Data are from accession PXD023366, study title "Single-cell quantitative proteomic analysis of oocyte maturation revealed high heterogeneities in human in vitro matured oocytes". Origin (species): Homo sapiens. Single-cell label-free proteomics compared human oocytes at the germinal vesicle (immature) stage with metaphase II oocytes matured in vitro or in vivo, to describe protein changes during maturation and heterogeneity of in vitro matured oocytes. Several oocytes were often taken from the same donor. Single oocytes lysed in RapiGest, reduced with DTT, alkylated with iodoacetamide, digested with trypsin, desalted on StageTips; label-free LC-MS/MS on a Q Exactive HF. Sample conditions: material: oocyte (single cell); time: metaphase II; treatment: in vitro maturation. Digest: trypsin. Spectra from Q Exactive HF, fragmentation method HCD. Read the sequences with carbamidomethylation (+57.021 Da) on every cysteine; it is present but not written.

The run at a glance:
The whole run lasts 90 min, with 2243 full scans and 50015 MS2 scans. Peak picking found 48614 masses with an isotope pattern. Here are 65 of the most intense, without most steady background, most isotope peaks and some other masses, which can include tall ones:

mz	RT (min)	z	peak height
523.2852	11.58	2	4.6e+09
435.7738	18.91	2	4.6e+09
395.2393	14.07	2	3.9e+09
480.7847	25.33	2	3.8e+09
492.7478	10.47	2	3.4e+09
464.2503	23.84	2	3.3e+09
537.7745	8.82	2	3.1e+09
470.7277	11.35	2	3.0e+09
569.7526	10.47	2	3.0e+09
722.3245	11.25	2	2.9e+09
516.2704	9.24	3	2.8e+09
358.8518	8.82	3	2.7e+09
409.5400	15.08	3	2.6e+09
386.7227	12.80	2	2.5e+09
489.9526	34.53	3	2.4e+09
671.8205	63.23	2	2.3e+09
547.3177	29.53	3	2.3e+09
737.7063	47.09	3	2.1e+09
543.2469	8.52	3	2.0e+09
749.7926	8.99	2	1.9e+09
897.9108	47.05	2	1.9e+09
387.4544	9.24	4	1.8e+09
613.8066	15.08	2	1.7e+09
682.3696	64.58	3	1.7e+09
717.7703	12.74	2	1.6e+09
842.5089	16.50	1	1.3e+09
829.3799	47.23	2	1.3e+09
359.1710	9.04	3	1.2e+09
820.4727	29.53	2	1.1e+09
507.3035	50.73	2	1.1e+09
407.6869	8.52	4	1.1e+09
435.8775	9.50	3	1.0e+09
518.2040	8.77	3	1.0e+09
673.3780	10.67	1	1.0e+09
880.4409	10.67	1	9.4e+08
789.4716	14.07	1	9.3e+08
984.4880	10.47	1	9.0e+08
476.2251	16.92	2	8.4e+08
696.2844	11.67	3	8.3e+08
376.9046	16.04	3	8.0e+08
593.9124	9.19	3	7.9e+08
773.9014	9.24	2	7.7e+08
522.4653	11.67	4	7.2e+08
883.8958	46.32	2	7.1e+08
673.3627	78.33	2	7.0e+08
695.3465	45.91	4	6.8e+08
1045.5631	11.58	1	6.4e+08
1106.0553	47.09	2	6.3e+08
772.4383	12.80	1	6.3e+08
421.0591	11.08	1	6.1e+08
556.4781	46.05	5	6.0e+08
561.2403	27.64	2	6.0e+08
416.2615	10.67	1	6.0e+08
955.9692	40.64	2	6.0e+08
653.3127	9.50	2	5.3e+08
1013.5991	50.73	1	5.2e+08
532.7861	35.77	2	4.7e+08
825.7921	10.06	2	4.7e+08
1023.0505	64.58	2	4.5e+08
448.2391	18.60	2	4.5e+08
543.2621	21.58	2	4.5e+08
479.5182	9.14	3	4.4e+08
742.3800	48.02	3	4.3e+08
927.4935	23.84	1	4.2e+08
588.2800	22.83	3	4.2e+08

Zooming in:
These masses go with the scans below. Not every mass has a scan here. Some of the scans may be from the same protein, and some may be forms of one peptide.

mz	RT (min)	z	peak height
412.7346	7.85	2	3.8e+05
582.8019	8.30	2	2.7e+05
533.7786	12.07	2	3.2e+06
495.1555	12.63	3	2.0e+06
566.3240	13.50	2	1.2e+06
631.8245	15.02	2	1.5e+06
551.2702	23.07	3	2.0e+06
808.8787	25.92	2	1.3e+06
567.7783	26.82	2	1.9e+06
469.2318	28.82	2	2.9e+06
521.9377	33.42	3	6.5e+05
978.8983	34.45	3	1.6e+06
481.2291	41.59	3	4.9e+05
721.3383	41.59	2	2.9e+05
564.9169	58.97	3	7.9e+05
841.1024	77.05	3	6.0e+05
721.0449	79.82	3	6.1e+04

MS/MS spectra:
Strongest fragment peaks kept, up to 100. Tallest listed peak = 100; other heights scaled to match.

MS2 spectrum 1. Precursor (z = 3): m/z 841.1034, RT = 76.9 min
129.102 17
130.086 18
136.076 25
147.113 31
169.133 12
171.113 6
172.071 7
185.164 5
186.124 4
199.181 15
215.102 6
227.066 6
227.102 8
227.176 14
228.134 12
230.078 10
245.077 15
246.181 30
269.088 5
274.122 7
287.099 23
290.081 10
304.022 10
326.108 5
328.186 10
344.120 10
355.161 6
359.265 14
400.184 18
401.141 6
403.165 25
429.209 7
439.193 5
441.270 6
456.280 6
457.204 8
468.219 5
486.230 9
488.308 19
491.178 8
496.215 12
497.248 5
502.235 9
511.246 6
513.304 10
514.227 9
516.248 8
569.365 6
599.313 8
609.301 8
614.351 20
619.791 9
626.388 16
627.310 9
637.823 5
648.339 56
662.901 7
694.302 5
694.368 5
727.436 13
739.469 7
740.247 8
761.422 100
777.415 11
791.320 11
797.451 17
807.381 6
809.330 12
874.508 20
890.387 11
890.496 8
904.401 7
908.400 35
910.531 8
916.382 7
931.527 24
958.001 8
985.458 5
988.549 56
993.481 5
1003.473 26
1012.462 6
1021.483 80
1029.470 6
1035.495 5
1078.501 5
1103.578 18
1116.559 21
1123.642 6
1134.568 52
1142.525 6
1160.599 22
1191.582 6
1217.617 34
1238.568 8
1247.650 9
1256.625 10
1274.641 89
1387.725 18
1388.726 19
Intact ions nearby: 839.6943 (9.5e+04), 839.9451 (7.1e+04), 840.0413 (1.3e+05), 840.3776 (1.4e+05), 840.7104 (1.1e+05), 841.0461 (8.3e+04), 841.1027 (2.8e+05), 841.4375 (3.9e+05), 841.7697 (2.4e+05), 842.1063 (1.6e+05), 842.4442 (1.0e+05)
Candidate: EDYTGKDVLILGGGDGGILCEIVK
Probability correct: 0.99
Other candidates: nothing close
Source protein: Spermine synthase (SMS, P52788)
Annotation:
y1-18	129.102
y1-17	130.086
Imm-Y	136.076
y1	147.113
int LG	171.113
int GGG	172.071
int GK	186.124
int LI-28	199.181
int DV	215.102
b2-18	227.066
int LI	227.176
int LGG	228.134
int GGD	230.078
b2	245.077
y2	246.181
int LC	274.122
int GGGD	287.099
int CE	290.081
int DVL	328.186
y3	359.265
int LCE	403.165
int DVLI	441.270
int KDVL	456.280
y4	488.308
b4-18	491.178
b9-18^2	502.235
b9^2	511.246
int ILCE	516.248
y13^2	637.823
y5	648.339
b6	694.302
y14^2	694.368
y6	761.422
b7-18	791.320
b7	809.330
y7	874.508
b8-18	890.387
b8	908.400
y8	931.527
y9	988.549
b9-18	1003.473
b9	1021.483
y10	1103.578
b10-18	1116.559
b10	1134.568
y11	1160.599
y12	1217.617
b11	1247.650
y13-18	1256.625
y13	1274.641
y14	1387.725
y14 13C	1388.726

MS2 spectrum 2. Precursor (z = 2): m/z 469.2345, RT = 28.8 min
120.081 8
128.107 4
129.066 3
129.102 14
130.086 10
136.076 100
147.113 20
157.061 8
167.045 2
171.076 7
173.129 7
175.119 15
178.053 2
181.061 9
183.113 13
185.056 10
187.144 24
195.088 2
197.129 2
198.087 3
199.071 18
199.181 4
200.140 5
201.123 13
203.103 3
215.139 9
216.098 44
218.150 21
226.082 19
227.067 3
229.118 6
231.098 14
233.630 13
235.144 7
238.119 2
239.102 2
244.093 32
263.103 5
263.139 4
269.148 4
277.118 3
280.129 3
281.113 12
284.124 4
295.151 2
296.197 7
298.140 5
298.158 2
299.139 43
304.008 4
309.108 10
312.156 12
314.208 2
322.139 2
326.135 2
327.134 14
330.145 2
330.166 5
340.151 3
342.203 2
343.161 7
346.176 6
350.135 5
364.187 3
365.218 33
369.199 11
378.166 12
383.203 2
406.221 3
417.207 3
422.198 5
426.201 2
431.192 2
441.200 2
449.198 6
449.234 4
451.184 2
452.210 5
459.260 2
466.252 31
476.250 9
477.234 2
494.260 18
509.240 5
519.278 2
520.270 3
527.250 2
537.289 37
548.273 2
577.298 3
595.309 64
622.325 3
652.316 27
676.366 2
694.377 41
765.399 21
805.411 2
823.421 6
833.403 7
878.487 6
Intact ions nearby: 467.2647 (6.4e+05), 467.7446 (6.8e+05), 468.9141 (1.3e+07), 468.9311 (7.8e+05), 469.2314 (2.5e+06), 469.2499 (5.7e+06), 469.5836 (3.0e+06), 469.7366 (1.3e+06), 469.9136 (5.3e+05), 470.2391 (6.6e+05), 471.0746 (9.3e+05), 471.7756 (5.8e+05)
Candidate: NEVTVPEK, carrying a sodium ion in place of a proton (+21.982 Da) at an undetermined site
Probability correct: 0.55
Other candidates: NEVVTPEK and a sodium ion in place of a proton (+21.982 Da), position not fixed by the fragments (0.20)
The peaks leave doubt about the order of one residue pair.
Annotation, taking the likeliest candidate:
y1-18	129.102
y1-17	130.086
y1	147.113
a2	216.098
b2-18	226.082
b2-17	227.067
b2	244.093
y2-18	280.129
y2-17	281.113
y2	298.140
y5^2	298.158
int EVT-18	312.156
b3-17	326.135
int EVT	330.166
b3	343.161
y3-17	378.166
b4-18	426.201
y4-18	476.250
y4-17	477.234
y4	494.260
y5-18	577.298
y5	595.309
b6-18	622.325
y6-18	676.366
y6	694.377
y7-18	805.411
y7	823.421

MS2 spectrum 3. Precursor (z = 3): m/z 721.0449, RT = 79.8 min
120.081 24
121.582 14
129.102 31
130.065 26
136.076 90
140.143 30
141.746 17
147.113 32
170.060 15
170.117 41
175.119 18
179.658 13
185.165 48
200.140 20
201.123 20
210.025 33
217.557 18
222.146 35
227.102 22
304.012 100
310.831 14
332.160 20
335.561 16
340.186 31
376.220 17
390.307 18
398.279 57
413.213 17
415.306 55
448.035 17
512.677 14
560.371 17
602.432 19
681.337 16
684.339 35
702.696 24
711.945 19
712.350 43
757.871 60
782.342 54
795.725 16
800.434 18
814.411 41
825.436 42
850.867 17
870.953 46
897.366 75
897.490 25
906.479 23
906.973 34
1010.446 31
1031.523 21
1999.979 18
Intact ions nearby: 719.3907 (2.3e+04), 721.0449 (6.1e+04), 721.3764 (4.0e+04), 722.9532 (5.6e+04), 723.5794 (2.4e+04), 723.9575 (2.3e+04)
Candidate: VSYALLFGDYLPQNIQAAR + a sodium ion in place of a proton (+21.982 Da) (site open)
Probability correct: 0.90
Other candidates: nothing close
Source protein: Protein sel-1 homolog 1 (SEL1L, Q9UBV2)
Annotation:
Imm-F	120.081
Imm-Y	136.076
y1	175.119
b3-18	332.160
y12^2	684.339
y13^2	757.871
y7	800.434
y14^2	814.411
y15^2	870.953
y8	897.490
y16^2	906.479
y16^2 13C	906.973
y18^2	1031.523

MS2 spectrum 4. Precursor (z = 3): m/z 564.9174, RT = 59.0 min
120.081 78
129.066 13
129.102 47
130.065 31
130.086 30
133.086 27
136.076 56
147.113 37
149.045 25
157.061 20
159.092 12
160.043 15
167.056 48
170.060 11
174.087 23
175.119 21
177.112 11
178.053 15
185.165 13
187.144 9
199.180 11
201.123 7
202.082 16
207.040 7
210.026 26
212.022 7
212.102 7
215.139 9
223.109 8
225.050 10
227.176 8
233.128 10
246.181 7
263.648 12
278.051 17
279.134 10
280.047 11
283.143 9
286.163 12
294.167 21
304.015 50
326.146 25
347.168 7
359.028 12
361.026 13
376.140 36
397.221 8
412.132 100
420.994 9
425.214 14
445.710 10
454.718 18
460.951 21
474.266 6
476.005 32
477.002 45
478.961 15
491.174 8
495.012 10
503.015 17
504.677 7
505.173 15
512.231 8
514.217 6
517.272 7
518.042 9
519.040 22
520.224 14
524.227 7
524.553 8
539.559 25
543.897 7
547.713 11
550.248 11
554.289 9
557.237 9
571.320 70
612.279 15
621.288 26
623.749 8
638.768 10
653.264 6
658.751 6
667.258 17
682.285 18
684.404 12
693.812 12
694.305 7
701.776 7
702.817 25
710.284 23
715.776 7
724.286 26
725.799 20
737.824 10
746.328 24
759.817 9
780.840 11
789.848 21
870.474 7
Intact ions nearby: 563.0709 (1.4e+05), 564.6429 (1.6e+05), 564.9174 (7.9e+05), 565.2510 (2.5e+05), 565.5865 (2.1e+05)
Candidate: NSSYFADWLPNNVK plus a calcium ion in place of two protons (+37.947 Da), site not determined
Probability correct: 0.90
Other candidates: nothing close
Source protein: Tubulin beta-8 chain (TUBB8, Q3ZCM7)
Annotation:
Imm-F	120.081
y1-18	129.102
y1-17	130.086
Imm-Y	136.076
y1	147.113
Imm-W	159.092
a2	174.087
b2	202.082
y2	246.181
y5^2	286.163
int PNN	326.146
int WLP	397.221
int PNNV	425.214
y4	474.266
y8^2	512.231
y5-17	554.289
y5	571.320
y10-18^2	612.279
y10^2	621.288
y6	684.404
y11-18^2	693.812
y11-17^2	694.305
y11^2	702.817
y12-17^2	737.824
y12^2	746.328
y13-18^2	780.840
y13^2	789.848

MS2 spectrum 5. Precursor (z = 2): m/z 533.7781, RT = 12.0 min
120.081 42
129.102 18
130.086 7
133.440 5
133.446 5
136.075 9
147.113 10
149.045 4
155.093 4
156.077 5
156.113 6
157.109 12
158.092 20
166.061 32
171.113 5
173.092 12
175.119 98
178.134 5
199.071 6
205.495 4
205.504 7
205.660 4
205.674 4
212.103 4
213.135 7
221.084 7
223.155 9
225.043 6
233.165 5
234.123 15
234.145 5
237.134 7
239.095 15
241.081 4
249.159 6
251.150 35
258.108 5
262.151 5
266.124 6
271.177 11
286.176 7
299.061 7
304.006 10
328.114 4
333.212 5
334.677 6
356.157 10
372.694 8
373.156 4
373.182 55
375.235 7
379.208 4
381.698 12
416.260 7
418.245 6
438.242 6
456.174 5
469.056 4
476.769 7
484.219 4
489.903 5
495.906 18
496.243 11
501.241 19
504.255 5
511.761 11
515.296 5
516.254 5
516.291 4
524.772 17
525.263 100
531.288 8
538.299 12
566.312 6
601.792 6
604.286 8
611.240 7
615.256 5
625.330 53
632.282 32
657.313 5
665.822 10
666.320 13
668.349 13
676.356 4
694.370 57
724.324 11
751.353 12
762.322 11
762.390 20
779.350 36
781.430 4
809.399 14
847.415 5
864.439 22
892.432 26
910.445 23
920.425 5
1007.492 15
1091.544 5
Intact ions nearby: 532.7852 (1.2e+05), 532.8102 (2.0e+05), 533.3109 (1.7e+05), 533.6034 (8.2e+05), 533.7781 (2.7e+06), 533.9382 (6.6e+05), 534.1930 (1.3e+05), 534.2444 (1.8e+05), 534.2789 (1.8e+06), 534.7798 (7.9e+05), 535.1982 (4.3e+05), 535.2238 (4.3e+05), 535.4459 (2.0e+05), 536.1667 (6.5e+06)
Candidate: RTDQMFLR
Probability correct: 0.99
Other candidates: nothing close
Source protein: Protein phosphatase 1F (PPM1F, P49593)
Annotation:
Imm-F	120.081
y1-18	157.109
y1-17	158.092
y1	175.119
y2-17	271.177
b3-17	356.157
b3	373.182
y3-17	418.245
b4-17	484.219
b4	501.241
parent-18^2	524.772
parent-17^2	525.263
y4	566.312
a5	604.286
b5-17	615.256
b5	632.282
y5	694.370
a6	751.353
b6-17	762.322
b6	779.350
y6	809.399
a7	864.439
b7	892.432
y7	910.445

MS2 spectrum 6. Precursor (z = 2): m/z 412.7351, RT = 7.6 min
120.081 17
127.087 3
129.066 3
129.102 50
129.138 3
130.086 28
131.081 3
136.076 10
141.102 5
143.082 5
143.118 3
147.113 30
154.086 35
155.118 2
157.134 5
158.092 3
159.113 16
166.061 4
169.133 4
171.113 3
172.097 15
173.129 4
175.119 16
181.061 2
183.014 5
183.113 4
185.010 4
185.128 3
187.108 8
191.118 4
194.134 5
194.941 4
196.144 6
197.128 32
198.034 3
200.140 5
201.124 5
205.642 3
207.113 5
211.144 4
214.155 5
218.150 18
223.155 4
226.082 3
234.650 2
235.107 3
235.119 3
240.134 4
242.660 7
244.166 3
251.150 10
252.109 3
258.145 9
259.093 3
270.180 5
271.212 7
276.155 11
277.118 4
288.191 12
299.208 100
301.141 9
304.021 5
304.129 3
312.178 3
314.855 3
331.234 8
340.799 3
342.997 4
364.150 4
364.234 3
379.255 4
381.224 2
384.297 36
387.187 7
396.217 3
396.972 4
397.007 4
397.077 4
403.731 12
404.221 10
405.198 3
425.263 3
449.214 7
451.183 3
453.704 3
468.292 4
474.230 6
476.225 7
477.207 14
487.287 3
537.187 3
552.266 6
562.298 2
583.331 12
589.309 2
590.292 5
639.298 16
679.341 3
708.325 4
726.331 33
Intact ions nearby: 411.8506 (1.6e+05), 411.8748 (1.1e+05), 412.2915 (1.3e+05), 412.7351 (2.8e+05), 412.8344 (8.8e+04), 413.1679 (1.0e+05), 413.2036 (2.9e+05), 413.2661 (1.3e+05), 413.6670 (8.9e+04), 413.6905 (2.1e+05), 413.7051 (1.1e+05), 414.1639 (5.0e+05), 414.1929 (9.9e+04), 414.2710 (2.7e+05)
Candidate: QDIHLAK
Probability correct: 0.98
Other candidates: nothing close
Source protein: Protein sel-1 homolog 1 (SEL1L, Q9UBV2)
Annotation:
y1-18	129.102
y1-17	130.086
y1	147.113
y2-18	200.140
y2-17	201.124
y2	218.150
b2-18	226.082
y4^2	234.650
y3	331.234
parent-18^2	403.731
parent-17^2	404.221
y4	468.292
b4-18	476.225
b4-17	477.207
b5-18	589.309
b5-17	590.292

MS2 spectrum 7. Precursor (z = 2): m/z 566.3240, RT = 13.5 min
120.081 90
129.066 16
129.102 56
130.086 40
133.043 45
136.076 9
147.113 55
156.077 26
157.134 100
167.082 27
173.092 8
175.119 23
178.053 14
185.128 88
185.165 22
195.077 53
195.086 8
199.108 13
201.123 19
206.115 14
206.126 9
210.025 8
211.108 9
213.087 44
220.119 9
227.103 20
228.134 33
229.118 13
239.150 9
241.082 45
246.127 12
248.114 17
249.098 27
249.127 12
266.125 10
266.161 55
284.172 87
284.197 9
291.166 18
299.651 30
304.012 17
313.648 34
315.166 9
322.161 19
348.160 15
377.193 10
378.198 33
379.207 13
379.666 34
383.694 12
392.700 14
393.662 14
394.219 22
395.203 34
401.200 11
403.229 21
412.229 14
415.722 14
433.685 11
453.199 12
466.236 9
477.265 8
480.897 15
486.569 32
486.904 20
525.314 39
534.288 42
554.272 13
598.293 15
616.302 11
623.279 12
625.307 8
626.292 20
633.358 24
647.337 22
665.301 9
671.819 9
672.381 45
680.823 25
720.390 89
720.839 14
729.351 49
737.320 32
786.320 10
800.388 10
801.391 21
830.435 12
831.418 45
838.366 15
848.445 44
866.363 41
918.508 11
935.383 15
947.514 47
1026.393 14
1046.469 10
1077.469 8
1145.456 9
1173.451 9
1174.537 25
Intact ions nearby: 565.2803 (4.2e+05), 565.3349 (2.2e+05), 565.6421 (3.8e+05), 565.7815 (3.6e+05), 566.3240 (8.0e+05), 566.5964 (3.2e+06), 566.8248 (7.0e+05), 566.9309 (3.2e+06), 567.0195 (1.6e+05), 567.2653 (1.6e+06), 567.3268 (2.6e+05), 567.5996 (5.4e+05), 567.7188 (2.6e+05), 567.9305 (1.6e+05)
Candidate: AIVQSVGVSSGK
Probability correct: 0.99
Other candidates: nothing close
Source protein: Apoptosis-inducing factor 1, mitochondrial (AIFM1, O95831)
Annotation:
y1-18	129.102
y1-17	130.086
y1	147.113
a2	157.134
b2	185.128
b3	284.197
y3	291.166
int VQS	315.166
y4	378.198
y9-18^2	415.722
y5	477.265
y6	534.288
y7	633.358
y8	720.390
y9-18	830.435
y9-17	831.418
y9	848.445
y10	947.514

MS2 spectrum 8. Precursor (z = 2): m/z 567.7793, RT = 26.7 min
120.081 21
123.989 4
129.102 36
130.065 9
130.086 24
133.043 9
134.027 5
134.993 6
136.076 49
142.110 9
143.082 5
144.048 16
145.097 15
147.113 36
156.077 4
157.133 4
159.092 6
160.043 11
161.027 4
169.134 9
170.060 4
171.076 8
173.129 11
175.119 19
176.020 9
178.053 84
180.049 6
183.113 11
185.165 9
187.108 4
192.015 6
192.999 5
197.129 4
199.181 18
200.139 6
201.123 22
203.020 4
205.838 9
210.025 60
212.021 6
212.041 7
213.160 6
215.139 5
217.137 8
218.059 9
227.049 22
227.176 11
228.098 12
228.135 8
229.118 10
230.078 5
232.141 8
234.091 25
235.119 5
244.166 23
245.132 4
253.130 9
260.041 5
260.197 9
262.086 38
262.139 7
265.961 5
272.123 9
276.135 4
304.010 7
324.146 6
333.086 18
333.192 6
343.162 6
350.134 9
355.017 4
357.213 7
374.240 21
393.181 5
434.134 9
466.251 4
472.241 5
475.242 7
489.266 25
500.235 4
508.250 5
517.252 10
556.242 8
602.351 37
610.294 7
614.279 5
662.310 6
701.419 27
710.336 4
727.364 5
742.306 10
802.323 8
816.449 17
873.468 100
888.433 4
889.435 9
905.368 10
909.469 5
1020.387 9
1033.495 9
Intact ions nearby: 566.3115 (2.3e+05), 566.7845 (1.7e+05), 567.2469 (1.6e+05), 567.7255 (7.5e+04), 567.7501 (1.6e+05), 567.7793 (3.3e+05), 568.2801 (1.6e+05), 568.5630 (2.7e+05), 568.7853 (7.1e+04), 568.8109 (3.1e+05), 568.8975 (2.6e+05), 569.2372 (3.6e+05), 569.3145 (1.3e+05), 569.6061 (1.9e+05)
Candidate: TCGDVLDNLK
Probability correct: 0.99
Other candidates: nothing close
Source protein: Spermine synthase (SMS, P52788)
Annotation:
y1-18	129.102
y1-17	130.086
Imm-C(cam)	133.043
y1	147.113
a2	234.091
y2	260.197
b2	262.086
int GDV	272.123
int CGD	333.086
int LDN	343.162
y3-17	357.213
y3	374.240
b4	434.134
y4-17	472.241
y4	489.266
y9-18^2	508.250
y9^2	517.252
y5	602.351
y6	701.419
y7	816.449
y8	873.468
y9	1033.495

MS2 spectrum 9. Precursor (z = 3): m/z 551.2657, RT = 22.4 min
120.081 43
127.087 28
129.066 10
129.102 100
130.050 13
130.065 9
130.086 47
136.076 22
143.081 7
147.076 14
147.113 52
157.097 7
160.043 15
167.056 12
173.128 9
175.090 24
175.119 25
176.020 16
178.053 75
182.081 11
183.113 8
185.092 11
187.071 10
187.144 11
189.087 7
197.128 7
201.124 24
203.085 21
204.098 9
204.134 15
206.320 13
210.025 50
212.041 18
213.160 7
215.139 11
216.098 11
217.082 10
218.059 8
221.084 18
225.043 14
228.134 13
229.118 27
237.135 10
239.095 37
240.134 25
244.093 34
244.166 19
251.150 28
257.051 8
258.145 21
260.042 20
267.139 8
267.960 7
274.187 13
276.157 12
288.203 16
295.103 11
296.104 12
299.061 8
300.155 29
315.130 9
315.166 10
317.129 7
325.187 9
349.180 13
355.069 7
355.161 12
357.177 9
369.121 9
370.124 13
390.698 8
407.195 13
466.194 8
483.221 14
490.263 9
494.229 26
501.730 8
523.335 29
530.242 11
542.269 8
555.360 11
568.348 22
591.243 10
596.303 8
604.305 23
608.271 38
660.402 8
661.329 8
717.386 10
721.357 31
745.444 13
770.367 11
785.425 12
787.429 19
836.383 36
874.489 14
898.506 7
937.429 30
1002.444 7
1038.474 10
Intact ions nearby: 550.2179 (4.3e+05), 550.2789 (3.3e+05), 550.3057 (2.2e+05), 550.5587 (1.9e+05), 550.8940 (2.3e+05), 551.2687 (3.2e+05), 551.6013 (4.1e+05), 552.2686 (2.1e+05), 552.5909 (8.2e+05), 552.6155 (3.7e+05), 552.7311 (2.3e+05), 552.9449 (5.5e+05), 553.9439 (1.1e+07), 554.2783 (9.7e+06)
Candidate: EKDQLTTDLNSMEK
Probability correct: 0.99
Other candidates: nothing close
Source protein: Transforming acidic coiled-coil-containing protein 3 (TACC3, Q9Y6A5)
Annotation:
y1-18	129.102
y1-17	130.086
y1	147.113
y3^2	204.098
b2-18	240.134
b2	258.145
y2	276.157
int LNS	315.166
b6-18^2	349.180
b3-18	355.161
int DQL	357.177
y3	407.195
b4-18	483.221
y4	494.229
y5-17	591.243
b5-18	596.303
y5	608.271
y6	721.357
y7	836.383
y8	937.429
y9	1038.474

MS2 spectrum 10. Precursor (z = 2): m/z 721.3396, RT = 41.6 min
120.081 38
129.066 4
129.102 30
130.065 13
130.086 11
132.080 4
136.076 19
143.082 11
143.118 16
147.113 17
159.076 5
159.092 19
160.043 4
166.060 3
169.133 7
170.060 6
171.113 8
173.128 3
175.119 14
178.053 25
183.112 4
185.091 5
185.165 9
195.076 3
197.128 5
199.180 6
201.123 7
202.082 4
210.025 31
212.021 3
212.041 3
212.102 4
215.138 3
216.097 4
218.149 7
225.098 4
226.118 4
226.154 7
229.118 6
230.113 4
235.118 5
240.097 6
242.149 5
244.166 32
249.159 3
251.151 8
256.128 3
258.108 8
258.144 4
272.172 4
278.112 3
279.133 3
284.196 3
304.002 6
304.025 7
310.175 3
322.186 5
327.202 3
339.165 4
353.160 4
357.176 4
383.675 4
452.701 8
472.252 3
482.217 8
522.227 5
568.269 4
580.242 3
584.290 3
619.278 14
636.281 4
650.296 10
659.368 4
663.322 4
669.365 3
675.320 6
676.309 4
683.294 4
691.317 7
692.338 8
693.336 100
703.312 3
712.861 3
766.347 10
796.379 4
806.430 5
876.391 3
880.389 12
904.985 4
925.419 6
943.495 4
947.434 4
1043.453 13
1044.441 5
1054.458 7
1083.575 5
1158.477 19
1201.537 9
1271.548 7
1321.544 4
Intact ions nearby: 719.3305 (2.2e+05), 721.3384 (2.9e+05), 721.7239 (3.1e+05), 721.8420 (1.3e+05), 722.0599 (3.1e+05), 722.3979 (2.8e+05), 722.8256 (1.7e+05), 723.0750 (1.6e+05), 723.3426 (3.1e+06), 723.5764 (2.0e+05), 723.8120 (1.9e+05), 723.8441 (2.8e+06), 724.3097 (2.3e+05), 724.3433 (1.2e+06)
Candidate: GLIDYNFHCFR
Probability correct: 0.99
Other candidates: nothing close
Source protein: Ras-related GTP-binding protein C (RRAGC, Q9HB90) (or a close relative)
Annotation:
Imm-F	120.081
Imm-Y	136.076
a2	143.118
b2	171.113
y1	175.119
b3	284.196
y2	322.186
y5^2	383.675
y3	482.217
y7^2	522.227
y4	619.278
y9^2	636.281
y5	766.347
y6	880.389
y7	1043.453
y8	1158.477
y9	1271.548

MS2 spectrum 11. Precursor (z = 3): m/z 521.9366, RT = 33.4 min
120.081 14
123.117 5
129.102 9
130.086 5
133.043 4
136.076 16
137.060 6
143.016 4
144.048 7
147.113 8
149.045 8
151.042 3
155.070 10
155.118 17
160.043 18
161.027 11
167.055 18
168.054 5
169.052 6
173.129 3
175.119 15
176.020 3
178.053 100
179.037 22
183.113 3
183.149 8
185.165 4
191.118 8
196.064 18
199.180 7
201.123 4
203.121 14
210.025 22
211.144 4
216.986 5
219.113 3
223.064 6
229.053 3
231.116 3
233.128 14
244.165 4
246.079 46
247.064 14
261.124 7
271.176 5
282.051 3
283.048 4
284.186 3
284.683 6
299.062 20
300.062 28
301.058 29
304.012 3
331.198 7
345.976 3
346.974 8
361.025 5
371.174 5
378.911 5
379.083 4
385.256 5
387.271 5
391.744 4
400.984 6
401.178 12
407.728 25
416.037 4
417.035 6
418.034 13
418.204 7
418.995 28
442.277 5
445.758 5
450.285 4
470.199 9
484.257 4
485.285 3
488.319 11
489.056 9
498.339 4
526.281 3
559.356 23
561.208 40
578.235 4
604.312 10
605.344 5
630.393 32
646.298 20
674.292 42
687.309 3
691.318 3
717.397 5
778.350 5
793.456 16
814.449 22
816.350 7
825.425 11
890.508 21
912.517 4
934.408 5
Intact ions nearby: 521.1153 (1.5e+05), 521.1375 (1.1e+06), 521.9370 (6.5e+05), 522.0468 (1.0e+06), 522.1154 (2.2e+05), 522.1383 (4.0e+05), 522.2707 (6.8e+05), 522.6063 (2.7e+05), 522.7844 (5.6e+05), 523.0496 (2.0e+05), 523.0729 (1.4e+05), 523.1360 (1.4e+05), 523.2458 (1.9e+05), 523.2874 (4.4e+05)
Candidate: REDCLPYAATVLR
Probability correct: 0.99
Other candidates: nothing close
Source protein: Tubulin-specific chaperone D (TBCD, Q9BTW9)
Annotation:
Imm-C(cam)	133.043
Imm-Y	136.076
y1	175.119
y2-17	271.176
int CLP	371.174
y3	387.271
b3	401.178
y8^2	445.758
y4	488.319
y5	559.356
b4	561.208
y6	630.393
a5	646.298
b5	674.292
y7	793.456
y8	890.508
b7	934.408
Probable co-eluting peptide: VMPICLPSK [z=2] - y1 147.113, b2 231.116, y3 331.198, y5 604.312, y6 717.397, y7 814.449

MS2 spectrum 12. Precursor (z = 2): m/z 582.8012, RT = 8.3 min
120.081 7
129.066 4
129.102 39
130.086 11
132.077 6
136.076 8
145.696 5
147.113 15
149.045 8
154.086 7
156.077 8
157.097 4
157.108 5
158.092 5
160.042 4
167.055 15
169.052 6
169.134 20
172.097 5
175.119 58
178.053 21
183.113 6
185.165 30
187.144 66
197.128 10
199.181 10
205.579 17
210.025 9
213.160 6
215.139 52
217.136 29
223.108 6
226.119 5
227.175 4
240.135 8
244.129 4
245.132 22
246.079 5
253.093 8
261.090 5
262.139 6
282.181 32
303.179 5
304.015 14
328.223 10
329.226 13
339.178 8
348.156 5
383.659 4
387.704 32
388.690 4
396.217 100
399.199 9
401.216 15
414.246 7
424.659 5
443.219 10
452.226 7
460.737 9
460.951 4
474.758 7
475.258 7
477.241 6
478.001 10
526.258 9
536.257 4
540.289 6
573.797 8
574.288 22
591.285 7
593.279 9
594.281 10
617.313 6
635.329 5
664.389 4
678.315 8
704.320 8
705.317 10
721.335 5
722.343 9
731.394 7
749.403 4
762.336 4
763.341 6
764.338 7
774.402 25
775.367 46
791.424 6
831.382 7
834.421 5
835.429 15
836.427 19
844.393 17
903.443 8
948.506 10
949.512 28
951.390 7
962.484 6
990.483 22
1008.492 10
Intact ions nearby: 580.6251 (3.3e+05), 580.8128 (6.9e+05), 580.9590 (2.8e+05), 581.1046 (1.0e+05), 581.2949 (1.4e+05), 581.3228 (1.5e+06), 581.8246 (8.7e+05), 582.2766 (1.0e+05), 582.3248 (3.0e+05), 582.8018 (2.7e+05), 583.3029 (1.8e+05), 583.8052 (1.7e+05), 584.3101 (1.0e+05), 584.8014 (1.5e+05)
Candidate: LMEPHRPER
Probability correct: 0.95
Other candidates: nothing close
Source protein: Protein phosphatase 1F (PPM1F, P49593)
Annotation:
y1-18	157.108
y1-17	158.092
y1	175.119
a2	217.136
b2	245.132
y5-17^2	339.178
y6-17^2	387.704
y6^2	396.217
y3	401.216
y7-17^2	452.226
y7^2	460.737
y8^2	526.258
y4-17	540.289
parent-18^2	573.797
parent-17^2	574.288
int PHRPE	617.313
y6-17	774.402
y6	791.424
y7-17	903.443
a8	962.484
b8	990.483
Probable co-eluting peptide: TLLLQGHHDK [z=2] - y1 147.113, b2 215.139, y2 262.139, b3 328.223, y3 399.199, y4 536.257, y5 593.279, y6 721.335, y7 834.421

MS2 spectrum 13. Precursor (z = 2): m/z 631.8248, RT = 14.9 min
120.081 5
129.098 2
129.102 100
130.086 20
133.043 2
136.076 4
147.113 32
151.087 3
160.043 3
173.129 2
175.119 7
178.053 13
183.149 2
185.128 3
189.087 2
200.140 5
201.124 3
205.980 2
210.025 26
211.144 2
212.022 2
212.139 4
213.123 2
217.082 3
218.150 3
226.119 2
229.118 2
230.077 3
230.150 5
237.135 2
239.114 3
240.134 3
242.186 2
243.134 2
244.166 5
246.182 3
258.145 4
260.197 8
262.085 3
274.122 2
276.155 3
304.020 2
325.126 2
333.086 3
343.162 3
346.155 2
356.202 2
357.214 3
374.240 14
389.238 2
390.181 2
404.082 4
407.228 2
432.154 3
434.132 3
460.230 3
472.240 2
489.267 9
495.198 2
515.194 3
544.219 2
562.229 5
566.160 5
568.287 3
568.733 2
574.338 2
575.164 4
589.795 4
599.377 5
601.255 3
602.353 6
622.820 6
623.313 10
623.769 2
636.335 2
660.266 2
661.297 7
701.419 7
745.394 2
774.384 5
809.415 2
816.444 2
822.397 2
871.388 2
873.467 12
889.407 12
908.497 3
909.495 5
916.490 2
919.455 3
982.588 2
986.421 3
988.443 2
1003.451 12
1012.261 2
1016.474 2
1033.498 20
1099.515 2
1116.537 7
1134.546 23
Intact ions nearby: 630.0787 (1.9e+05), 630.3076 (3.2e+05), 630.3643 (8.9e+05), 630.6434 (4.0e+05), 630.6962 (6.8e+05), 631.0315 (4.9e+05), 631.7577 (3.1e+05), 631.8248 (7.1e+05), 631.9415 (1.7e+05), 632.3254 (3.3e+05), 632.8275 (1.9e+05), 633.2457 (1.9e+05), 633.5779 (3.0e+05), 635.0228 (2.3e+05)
Compared with scan 8, this peptide measures about 128.09 Da heavier. The peaks in common include scan 8's y2, y3, y4, y5, y6, y7, y8 and y9. Moved by the same mass: scan 8's b2 to 390.181 (b3 here), b4 to 562.229 (b5 here).
Candidate: KTCGDVLDNLK
Probability correct: 0.99
Other candidates: nothing close
Source protein: Spermine synthase (SMS, P52788)
Annotation:
y1-18	129.102
y1-17	130.086
Imm-C(cam)	133.043
y1	147.113
int LD-28	201.124
b2-18	212.139
b2-17	213.123
int LD	229.118
int DN	230.077
b2	230.150
y2-18	242.186
y2	260.197
int TC	262.085
int CGD	333.086
int LDN	343.162
y3-17	357.214
y3	374.240
b3	390.181
int CGDV	432.154
int TCGD	434.132
y4-17	472.240
y4	489.267
b5-18	544.219
b5	562.229
y5	602.353
parent-18^2	622.820
parent-17^2	623.313
b6	661.297
y6	701.419
b7	774.384
y7	816.444
y8	873.467
b8	889.407
b9-17	986.421
b9	1003.451
y9-17	1016.474
y9	1033.498
b10-17	1099.515
b10	1116.537
y10	1134.546

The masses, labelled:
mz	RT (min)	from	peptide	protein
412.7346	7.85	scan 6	QDIHLAK	SEL1L
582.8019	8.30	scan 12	LMEPHRPER	PPM1F
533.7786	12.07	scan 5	RTDQMFLR	PPM1F
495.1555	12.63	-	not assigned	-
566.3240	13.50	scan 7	AIVQSVGVSSGK	AIFM1
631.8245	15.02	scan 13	KTCGDVLDNLK	SMS
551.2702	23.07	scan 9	EKDQLTTDLNSMEK	TACC3
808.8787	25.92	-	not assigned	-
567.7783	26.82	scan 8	TCGDVLDNLK	SMS
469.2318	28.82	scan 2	NEVTVPEK, carrying a sodium ion in place of a proton (+21.982 Da) at an undetermined site (uncertain)	-
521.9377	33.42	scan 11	REDCLPYAATVLR	TBCD
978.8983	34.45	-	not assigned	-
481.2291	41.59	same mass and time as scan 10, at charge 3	GLIDYNFHCFR	RRAGC (or a close relative)
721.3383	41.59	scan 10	GLIDYNFHCFR	RRAGC (or a close relative)
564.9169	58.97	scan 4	NSSYFADWLPNNVK and a calcium ion in place of two protons (+37.947 Da), position not fixed by the fragments	TUBB8
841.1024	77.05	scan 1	EDYTGKDVLILGGGDGGILCEIVK	SMS
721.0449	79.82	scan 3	VSYALLFGDYLPQNIQAAR with a sodium ion in place of a proton (+21.982 Da) (unlocalised)	SEL1L

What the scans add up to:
- Scans 1, 8 and 13: 3 peptides of Spermine synthase (SMS, P52788). These scans cover residues 187-210 and 235-245 of its 366 residues.
- Scans 3 and 6: 2 peptides of Protein sel-1 homolog 1 (SEL1L, Q9UBV2). These scans cover residues 225-243 and 682-688 of its 794 residues.
- Scans 5 and 12: 2 peptides of Protein phosphatase 1F (PPM1F, P49593). These scans cover residues 237-244 and 288-296 of its 454 residues.